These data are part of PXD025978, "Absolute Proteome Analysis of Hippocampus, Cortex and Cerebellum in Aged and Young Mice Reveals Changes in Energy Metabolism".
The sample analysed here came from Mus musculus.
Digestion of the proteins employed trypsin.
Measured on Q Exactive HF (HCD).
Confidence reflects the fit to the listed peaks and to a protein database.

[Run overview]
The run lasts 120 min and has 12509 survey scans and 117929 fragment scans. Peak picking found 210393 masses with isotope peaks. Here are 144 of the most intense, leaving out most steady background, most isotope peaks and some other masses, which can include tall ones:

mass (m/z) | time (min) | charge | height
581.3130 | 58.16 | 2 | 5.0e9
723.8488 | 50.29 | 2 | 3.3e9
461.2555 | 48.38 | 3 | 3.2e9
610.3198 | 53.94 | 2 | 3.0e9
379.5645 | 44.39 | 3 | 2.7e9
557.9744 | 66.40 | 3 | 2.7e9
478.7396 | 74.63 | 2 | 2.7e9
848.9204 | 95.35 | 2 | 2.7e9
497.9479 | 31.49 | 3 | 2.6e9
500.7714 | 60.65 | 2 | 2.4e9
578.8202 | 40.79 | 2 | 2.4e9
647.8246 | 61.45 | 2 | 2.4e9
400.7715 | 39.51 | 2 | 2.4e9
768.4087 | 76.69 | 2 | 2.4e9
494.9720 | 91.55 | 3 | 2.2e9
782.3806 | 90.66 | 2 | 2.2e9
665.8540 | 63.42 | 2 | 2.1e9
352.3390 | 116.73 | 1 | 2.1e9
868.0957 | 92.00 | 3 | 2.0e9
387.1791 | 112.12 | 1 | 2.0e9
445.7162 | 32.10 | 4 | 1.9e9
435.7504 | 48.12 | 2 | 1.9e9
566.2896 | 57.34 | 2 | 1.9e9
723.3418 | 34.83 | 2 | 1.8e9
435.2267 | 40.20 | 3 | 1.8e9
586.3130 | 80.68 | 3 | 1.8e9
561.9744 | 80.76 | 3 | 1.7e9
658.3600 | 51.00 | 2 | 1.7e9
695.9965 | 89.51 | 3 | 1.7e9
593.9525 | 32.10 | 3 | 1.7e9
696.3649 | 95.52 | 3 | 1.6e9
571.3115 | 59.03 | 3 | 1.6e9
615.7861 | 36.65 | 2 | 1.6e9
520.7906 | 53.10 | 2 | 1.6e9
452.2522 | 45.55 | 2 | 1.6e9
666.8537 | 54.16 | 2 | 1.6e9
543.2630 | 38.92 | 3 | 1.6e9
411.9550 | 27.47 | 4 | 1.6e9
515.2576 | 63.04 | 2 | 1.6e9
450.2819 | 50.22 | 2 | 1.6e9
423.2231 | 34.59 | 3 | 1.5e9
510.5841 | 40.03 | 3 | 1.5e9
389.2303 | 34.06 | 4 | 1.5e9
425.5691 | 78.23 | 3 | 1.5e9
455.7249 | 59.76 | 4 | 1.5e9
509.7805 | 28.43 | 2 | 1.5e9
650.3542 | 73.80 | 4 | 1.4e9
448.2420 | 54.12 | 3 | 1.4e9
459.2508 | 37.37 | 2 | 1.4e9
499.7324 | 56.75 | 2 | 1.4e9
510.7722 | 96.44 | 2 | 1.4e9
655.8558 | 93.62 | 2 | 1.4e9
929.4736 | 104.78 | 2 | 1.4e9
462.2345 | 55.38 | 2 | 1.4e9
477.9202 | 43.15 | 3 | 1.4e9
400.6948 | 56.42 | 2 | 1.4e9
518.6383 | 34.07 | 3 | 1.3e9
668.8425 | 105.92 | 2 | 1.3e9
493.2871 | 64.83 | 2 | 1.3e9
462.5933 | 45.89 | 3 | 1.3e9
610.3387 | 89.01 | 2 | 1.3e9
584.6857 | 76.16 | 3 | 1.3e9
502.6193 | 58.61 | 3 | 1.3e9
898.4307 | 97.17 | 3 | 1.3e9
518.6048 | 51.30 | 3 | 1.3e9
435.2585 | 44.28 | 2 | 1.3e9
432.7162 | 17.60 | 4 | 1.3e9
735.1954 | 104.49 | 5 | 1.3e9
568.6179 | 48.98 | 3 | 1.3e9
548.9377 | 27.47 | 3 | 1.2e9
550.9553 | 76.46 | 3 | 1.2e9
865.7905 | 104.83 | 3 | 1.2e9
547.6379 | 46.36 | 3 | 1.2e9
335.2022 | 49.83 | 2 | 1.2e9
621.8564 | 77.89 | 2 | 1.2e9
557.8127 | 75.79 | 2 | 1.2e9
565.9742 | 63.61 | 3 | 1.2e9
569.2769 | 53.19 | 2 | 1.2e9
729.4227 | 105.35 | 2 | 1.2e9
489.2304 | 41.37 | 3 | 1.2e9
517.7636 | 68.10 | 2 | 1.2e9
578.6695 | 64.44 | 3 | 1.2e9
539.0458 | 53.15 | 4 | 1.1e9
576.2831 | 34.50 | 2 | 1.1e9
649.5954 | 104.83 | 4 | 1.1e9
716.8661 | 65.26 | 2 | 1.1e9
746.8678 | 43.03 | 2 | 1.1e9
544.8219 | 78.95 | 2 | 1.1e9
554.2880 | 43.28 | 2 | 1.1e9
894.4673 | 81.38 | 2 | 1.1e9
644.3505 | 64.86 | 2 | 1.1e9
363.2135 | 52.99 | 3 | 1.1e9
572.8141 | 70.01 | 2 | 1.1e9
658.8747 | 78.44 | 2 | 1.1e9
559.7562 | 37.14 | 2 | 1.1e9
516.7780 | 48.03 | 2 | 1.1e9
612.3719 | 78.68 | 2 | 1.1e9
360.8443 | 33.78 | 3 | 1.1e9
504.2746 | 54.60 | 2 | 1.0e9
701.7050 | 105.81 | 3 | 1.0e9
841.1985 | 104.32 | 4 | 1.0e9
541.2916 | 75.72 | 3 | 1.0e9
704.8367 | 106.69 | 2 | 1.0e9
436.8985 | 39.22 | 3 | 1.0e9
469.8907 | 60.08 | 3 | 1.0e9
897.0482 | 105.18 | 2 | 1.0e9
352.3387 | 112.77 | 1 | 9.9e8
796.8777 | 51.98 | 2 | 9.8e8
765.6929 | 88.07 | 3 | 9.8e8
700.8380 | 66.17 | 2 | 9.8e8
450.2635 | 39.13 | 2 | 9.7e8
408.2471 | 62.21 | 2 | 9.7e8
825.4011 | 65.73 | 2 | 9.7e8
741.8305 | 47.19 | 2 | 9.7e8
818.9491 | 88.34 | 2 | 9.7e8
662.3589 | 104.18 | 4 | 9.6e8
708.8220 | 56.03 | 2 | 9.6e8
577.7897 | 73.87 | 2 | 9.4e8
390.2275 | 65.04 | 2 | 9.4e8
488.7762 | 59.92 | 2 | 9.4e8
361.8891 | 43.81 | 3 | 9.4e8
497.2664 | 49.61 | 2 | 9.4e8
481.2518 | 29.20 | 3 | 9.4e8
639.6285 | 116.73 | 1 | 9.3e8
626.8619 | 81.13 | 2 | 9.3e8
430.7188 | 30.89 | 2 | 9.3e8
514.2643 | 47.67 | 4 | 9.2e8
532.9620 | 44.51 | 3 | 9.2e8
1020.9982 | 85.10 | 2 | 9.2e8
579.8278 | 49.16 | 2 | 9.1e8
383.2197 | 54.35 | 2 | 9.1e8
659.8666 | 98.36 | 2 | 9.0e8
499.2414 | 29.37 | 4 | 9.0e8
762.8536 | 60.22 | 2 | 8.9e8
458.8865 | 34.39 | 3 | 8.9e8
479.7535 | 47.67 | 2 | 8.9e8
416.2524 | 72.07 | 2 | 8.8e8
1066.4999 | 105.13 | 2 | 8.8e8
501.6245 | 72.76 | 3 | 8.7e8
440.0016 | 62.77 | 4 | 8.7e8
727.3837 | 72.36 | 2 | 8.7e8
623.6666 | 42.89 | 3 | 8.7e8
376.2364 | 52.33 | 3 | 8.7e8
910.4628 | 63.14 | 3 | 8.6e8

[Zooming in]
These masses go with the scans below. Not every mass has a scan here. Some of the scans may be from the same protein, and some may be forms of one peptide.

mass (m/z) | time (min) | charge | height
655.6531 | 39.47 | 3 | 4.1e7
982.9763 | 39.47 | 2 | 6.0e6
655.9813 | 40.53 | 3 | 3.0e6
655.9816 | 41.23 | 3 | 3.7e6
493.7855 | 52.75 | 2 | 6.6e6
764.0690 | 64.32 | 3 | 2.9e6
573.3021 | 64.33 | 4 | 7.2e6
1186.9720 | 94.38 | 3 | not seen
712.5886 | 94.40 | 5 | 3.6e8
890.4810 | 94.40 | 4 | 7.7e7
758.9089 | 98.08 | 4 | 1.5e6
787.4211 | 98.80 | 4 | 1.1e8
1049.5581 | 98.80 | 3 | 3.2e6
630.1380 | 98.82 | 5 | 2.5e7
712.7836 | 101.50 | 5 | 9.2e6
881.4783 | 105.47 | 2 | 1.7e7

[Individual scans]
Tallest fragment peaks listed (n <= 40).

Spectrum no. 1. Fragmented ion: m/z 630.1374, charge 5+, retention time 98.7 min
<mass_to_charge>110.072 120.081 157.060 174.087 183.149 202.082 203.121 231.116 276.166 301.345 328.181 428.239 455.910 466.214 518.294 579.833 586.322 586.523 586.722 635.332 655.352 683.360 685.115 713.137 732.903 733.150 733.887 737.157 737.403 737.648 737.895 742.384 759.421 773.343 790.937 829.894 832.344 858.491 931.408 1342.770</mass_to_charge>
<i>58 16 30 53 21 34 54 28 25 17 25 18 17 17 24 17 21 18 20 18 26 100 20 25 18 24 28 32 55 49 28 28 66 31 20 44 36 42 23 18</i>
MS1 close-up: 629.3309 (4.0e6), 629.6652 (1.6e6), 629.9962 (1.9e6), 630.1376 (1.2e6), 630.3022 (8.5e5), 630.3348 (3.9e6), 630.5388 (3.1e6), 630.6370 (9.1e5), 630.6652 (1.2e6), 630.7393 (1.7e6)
Plausible peptides: {"NSPLVSRLTLYDIAHTPGVAADLSHIETR": "90%"}
Fragment matches:
mz,ion
110.072,imm H
174.087,a2
202.082,b2
276.166,y2
328.181,y5(2+)
428.239,y7(2+)
455.910,y13(3+)
518.294,y4
655.352,y5
683.360,y13(2+)
733.887,y14(2+)
742.384,y6

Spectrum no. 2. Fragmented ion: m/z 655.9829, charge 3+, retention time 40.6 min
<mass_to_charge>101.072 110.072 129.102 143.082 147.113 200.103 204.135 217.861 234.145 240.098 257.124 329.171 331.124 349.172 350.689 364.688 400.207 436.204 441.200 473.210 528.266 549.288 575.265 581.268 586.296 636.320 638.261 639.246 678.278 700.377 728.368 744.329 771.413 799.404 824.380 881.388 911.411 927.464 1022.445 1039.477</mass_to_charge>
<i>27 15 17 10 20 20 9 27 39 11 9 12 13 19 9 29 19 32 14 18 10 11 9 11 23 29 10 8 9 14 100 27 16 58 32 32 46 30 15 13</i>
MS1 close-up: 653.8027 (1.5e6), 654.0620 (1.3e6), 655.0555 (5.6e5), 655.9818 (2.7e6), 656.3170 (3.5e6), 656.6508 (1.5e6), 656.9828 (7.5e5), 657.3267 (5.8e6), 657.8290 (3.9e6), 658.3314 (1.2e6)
Plausible peptides: {"NRSDIAAAQQSGMSLSN[Deamidated]SK": "99%"}
Fragment matches:
mz,ion
101.072,imm Q
129.102,y1-H2O
143.082,internal-AA
147.113,y1
200.103,internal-AQ
234.145,y2
257.124,internal-QQ
329.171,b6(2+)
349.172,y3
364.688,b7(2+)
400.207,b8(2+)
436.204,y4
473.210,b4
528.266,b10(2+)
549.288,y5
575.265,y11-H2O(2+)
586.296,b5
636.320,y6
700.377,a7
728.368,b7
771.413,a8
799.404,b8
824.380,y8
911.411,y9
927.464,b9
1022.445,y10-NH3
1039.477,y10

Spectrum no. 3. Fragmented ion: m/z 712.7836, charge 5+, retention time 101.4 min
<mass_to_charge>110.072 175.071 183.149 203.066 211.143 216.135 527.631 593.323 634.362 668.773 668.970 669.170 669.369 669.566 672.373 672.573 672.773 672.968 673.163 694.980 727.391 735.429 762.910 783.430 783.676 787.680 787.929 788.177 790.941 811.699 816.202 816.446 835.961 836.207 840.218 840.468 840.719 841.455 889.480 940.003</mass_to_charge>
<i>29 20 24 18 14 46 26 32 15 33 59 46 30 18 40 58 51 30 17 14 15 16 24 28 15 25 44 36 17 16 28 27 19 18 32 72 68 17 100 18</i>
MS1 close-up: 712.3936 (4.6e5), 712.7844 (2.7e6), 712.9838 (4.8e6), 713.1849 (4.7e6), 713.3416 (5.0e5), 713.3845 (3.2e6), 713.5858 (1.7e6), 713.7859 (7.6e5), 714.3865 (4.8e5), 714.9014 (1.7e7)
Plausible peptides: {"N[Deamidated]SPLVSRLTLYDIAHTPGVAADLSHIETRANVK": "55%"}
Fragment matches:
mz,ion
110.072,imm H
175.071,a2
203.066,b2
216.135,y4(2+)
593.323,y17(3+)
634.362,y11(2+)
672.373,y31(5+)
672.573,y31(5+) iso1
672.773,y31(5+) iso2
672.968,y31(5+) iso3
727.391,y13(2+)
762.910,y14(2+)
841.455,b15(2+)
889.480,y17(2+)
940.003,y18(2+)

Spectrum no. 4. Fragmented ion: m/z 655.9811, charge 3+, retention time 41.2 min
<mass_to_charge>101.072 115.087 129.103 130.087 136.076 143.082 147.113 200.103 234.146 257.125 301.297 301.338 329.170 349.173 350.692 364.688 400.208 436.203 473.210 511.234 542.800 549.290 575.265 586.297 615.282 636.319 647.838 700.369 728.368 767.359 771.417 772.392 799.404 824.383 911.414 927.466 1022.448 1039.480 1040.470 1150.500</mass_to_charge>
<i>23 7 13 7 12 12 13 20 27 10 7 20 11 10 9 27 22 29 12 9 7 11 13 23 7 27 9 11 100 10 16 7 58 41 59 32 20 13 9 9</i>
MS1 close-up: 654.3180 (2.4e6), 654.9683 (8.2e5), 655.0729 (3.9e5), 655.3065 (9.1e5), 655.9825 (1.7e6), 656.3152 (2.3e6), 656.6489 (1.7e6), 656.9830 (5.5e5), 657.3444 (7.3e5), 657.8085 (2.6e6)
The same precursor as scan 2. Recurring here: that scan's y2, y3, y4, y5, y6, y8, y9 and y10.
Plausible peptides: {"NRSDIAAAQQSGMSLSN[Deamidated]SK": "99%"}
Fragment matches:
mz,ion
101.072,imm Q
115.087,internal-AA-CO
129.103,y1-H2O
130.087,y1-NH3
143.082,internal-AA
147.113,y1
200.103,internal-AQ
234.146,y2
257.125,internal-QQ
329.170,b6(2+)
349.173,y3
364.688,b7(2+)
400.208,b8(2+)
436.203,y4
473.210,b4
511.234,y10-H2O(2+)
549.290,y5
575.265,y11-H2O(2+)
586.297,b5
636.319,y6
728.368,b7
767.359,y7
771.417,a8
799.404,b8
824.383,y8
911.414,y9
927.466,b9
1022.448,y10-NH3
1039.480,y10
1150.500,y11-NH3

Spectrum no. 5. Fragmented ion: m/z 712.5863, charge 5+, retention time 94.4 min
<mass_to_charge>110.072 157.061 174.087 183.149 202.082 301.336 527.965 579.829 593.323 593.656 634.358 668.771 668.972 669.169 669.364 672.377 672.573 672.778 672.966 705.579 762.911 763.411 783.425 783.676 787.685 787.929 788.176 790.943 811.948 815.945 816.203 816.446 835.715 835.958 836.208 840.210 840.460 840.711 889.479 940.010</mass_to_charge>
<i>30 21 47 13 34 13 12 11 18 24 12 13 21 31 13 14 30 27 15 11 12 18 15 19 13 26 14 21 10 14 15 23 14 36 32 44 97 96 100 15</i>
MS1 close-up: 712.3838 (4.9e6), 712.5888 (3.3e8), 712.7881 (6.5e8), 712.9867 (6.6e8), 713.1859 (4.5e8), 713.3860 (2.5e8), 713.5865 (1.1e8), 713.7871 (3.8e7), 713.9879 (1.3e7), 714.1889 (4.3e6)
Against scan 1, the neutral mass is about 412.24 Da heavier. Shared peaks include scan 1's b2. Moved by the same mass, divided by the ion's charge: scan 1's y7(2+) to 634.358 (y11(2+) here), y13(2+) to 889.479 (y17(2+) here), y13(3+) to 593.323 (y17(3+) here).
Plausible peptides: {"NSPLVSRLTLYDIAHTPGVAADLSHIETRANVK": "60%"}
Fragment matches:
mz,ion
110.072,imm H
174.087,a2
202.082,b2
593.323,y17(3+)
593.656,y17(3+) iso1
634.358,y11(2+)
762.911,y14(2+)
763.411,y14(2+) iso1
889.479,y17(2+)
940.010,b17(2+)

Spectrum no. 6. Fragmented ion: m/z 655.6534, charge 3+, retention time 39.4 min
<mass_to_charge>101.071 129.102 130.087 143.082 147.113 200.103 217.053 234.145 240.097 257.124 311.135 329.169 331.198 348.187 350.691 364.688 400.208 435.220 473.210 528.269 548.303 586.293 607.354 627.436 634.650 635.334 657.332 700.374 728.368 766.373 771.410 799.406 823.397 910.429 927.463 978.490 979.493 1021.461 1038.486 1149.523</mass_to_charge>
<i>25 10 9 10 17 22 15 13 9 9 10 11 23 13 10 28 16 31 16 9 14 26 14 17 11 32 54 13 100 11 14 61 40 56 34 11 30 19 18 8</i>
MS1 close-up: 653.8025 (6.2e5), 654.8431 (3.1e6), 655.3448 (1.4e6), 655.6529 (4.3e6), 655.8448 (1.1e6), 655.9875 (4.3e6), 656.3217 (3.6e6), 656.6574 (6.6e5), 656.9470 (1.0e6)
Compared with scan 4, the neutral mass is about 0.98 Da lighter. Recurring here: scan 4's b6(2+), b7, b7(2+), b8, b8(2+), b9, y1 and y2. Moved by the same mass: that scan's y3 to 348.187, y4 to 435.220, y5 to 548.303, y6 to 635.334, y7 to 766.373.
Plausible peptides: {"NRSDIAAAQQSGMSLSNSK": "99%"}
Fragment matches:
mz,ion
101.071,imm Q
129.102,y1-H2O
130.087,y1-NH3
143.082,internal-AA
147.113,y1
200.103,internal-AQ
234.145,y2
257.124,internal-QQ
329.169,b6(2+)
348.187,y3
364.688,b7(2+)
400.208,b8(2+)
435.220,y4
473.210,b4
528.269,b10(2+)
548.303,y5
586.293,b5
635.334,y6
657.332,b6
700.374,a7
728.368,b7
766.373,y7
771.410,a8
799.406,b8
823.397,y8
910.429,y9
927.463,b9
1021.461,y10-NH3
1038.486,y10
1149.523,y11-NH3

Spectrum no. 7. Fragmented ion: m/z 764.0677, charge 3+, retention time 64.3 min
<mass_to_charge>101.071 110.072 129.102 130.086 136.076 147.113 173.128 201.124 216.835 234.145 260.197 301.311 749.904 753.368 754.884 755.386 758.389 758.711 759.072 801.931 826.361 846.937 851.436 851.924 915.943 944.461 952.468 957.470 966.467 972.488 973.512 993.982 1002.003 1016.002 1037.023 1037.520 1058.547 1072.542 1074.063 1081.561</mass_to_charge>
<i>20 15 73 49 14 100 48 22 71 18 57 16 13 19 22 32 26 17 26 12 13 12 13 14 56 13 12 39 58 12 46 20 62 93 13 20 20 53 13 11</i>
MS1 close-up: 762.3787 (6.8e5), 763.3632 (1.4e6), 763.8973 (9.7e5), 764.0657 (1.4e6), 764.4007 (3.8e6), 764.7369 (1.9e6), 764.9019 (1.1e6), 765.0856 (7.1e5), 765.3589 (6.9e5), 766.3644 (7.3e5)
Plausible peptides: {"SIGCDRPINYRTEPVETVLK": "90%"}
Fragment matches:
mz,ion
129.102,y1-H2O
130.086,y1-NH3
136.076,imm Y
147.113,y1
173.128,a2
201.124,b2
260.197,y2
753.368,b13(2+)
758.389,p-NH3(3+)
915.943,b16(2+)
957.470,b17-H2O(2+)
966.467,b17(2+)
1016.002,b18(2+)
1037.023,y18-NH3(2+)
1037.520,y18-NH3(2+) iso1
1072.542,b19(2+)

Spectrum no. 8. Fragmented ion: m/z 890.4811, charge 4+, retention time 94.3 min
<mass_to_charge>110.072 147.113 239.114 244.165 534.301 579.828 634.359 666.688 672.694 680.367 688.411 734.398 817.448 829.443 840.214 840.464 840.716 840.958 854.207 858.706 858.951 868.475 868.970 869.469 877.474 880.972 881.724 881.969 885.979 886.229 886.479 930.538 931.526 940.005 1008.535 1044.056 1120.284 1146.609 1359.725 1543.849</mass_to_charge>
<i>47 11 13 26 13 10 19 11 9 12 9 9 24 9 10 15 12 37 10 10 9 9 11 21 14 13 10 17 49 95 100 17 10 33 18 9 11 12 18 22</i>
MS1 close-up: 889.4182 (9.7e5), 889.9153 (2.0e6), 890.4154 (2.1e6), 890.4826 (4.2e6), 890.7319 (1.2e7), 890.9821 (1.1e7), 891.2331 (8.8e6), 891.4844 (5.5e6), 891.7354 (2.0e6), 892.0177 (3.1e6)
Against scan 1, this peptide measures about 412.24 Da heavier. Moved by the same mass, divided by the ion's charge: that scan's y2 to 688.411 (y6 here), y4 to 930.538 (y8 here), y5(2+) to 534.301 (y9(2+) here), y7(2+) to 634.359 (y11(2+) here).
Plausible peptides: {"NSPLVSRLTLYDIAHTPGVAADLSHIETRANVK": "90%"}
Fragment matches:
mz,ion
110.072,imm H
147.113,y1
239.114,internal-HT
534.301,y9(2+)
634.359,y11(2+)
672.694,y19(3+)
680.367,b12(2+)
688.411,y6
817.448,y7
840.214,y31(4+)
840.464,y31(4+) iso1
840.716,y31(4+) iso2
840.958,b15(2+)
880.972,y17-NH3(2+)
885.979,p-H2O(4+)
886.229,p-NH3(4+)
886.479,p-NH3(4+) iso1
930.538,y8
940.005,b17(2+)
1008.535,y19(2+)
1044.056,y20(2+)
1146.609,b22(2+)
1359.725,b12
1543.849,b14

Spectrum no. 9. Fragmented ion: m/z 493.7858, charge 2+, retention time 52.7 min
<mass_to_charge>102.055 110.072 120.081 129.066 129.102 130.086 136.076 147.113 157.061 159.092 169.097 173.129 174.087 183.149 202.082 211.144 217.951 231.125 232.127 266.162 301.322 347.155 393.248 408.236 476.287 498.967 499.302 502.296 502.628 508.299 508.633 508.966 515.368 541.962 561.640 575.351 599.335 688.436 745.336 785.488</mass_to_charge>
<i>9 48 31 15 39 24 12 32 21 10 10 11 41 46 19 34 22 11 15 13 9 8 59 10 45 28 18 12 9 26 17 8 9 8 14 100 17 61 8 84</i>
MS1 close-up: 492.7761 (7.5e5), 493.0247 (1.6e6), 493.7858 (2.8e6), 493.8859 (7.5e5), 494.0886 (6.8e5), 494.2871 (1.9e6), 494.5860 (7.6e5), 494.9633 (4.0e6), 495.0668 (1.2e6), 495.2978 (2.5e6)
Plausible peptides: {"NSPLVSRLT": "99%"}
Fragment matches:
mz,ion
102.055,y1-H2O
174.087,a2
183.149,internal-PL-CO
202.082,b2
211.144,internal-PL
393.248,y7(2+)
476.287,y4
575.351,y5
688.436,y6
785.488,y7

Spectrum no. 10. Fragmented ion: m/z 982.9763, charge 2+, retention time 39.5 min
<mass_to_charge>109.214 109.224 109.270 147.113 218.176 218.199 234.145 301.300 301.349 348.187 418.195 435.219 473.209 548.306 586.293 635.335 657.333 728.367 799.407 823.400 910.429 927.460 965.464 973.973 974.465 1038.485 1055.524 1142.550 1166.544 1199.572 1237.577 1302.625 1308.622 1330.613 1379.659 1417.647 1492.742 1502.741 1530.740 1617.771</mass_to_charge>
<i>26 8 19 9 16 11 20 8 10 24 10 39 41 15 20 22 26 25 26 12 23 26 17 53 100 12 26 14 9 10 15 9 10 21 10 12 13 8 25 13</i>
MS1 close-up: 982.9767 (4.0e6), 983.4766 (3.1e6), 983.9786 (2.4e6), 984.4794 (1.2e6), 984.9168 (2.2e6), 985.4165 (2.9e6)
Same neutral mass as scan 6, at another charge and at about the same time. The peaks in common include that scan's y2, y3, y4, y5, y6, y8, y9 and y10.
Plausible peptides: {"NRSDIAAAQQSGMSLSNSK": "99%"}
Fragment matches:
mz,ion
147.113,y1
234.145,y2
348.187,y3
418.195,y4-NH3
435.219,y4
473.209,b4
548.306,y5
586.293,b5
635.335,y6
657.333,b6
728.367,b7
799.407,b8
823.400,y8
910.429,y9
927.460,b9
973.973,p-H2O(2+)
974.465,p-NH3(2+)
1038.485,y10
1055.524,b10
1142.550,b11
1166.544,y11
1199.572,b12
1237.577,y12
1302.625,a13
1308.622,y13
1330.613,b13
1379.659,y14
1417.647,b14
1492.742,y15
1502.741,a15
1530.740,b15
1617.771,b16

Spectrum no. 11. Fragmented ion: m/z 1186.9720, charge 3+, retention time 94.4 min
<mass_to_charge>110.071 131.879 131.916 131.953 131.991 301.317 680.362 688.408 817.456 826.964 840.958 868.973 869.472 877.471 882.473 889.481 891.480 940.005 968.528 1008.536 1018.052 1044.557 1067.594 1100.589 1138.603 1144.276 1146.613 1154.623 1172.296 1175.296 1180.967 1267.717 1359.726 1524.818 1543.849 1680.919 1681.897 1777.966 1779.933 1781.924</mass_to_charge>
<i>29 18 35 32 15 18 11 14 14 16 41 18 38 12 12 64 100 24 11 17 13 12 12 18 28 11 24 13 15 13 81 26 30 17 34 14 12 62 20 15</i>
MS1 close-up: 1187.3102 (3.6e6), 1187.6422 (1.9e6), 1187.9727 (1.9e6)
Same neutral mass as scan 8, at another charge and at about the same time. The peaks in common include that scan's b12(2+), b14, b15(2+), b17(2+), b22(2+), y6, y7 and y19(2+).
Plausible peptides: {"NSPLVSRLTLYDIAHTPGVAADLSHIETRANVK": "90%"}
Fragment matches:
mz,ion
110.071,imm H
680.362,b12(2+)
688.408,y6
817.456,y7
840.958,b15(2+)
882.473,b16-H2O(2+)
889.481,y17(2+)
891.480,b16(2+)
940.005,b17(2+)
968.528,b18(2+)
1008.536,y19(2+)
1018.052,b19(2+)
1044.557,b20-H2O(2+)
1067.594,y9
1100.589,y21(2+)
1146.613,b22(2+)
1154.623,y10
1180.967,p-H2O(3+)
1267.717,y11
1359.726,b12
1524.818,y14
1543.849,b14
1680.919,b15
1777.966,y17
1781.924,b16

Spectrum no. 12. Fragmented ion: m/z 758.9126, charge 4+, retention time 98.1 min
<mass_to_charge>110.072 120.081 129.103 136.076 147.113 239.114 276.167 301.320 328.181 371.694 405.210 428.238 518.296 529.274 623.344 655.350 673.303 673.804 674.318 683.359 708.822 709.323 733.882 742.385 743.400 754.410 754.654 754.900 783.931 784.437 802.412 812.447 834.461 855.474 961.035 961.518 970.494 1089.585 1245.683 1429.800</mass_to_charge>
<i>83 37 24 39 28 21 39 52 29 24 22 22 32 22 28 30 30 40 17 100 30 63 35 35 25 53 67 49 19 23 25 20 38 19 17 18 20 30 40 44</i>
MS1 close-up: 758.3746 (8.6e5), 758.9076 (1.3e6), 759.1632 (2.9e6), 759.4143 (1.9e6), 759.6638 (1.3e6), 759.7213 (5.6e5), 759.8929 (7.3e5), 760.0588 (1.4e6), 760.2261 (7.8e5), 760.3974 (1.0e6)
Against scan 1, the neutral mass is about 114.03 Da lighter. The peaks in common include that scan's y2, y4, y5, y5(2+), y6, y7(2+), y13(2+) and y14(2+).
Plausible peptides: {"SPLVSRLTLYDIAHTPGVAADLSHIETR": "90%"}
Fragment matches:
mz,ion
110.072,imm H
136.076,imm Y
239.114,internal-HT
276.167,y2
328.181,y5(2+)
371.694,y6(2+)
405.210,y3
428.238,y7(2+)
518.296,y4
623.344,b11(2+)
655.350,y5
683.359,y13(2+)
733.882,y14(2+)
742.385,y6
754.410,p-H2O(4+)
754.654,p-NH3(4+)
754.900,p-NH3(4+) iso1
783.931,b14(2+)
784.437,b14(2+) iso1
802.412,y15(2+)
834.461,b15(2+)
855.474,y7
961.035,b18(2+)
970.494,y8
1089.585,b21(2+)
1245.683,b11
1429.800,b13

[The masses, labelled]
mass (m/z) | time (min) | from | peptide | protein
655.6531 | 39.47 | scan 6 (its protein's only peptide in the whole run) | NRSDIAAAQQSGMSLSNSK | Septin8 (rests on one peptide)
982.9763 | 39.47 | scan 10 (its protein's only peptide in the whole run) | NRSDIAAAQQSGMSLSNSK | Septin8 (rests on one peptide)
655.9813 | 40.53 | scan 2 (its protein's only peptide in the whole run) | NRSDIAAAQQSGMSLSN[Deamidated]SK | Septin8 (rests on one peptide)
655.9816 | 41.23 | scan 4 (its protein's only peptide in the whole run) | NRSDIAAAQQSGMSLSN[Deamidated]SK | Septin8 (rests on one peptide)
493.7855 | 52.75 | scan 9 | NSPLVSRLT | Mdh2
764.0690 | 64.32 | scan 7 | SIGCDRPINYRTEPVETVLK | Ptgr3
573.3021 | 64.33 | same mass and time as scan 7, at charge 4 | SIGCDRPINYRTEPVETVLK | Ptgr3
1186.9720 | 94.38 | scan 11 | NSPLVSRLTLYDIAHTPGVAADLSHIETRANVK | Mdh2
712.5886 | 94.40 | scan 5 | NSPLVSRLTLYDIAHTPGVAADLSHIETRANVK (uncertain) | Mdh2, if the peptide is right
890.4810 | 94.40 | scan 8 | NSPLVSRLTLYDIAHTPGVAADLSHIETRANVK | Mdh2
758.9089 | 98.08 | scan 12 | SPLVSRLTLYDIAHTPGVAADLSHIETR | Mdh2
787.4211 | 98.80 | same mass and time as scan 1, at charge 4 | NSPLVSRLTLYDIAHTPGVAADLSHIETR | Mdh2
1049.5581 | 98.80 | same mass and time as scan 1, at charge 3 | NSPLVSRLTLYDIAHTPGVAADLSHIETR | Mdh2
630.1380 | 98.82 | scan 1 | NSPLVSRLTLYDIAHTPGVAADLSHIETR | Mdh2
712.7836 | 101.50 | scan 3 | N[Deamidated]SPLVSRLTLYDIAHTPGVAADLSHIETRANVK (uncertain) | Mdh2, if the peptide is right
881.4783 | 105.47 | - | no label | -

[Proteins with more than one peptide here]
- Scans 1, 8, 9, 11 and 12: 4 peptides of Malate dehydrogenase, mitochondrial (Mdh2, P08249). These scans cover residues 46-78 of its 338 residues. Scans 3 and 5 may belong here too.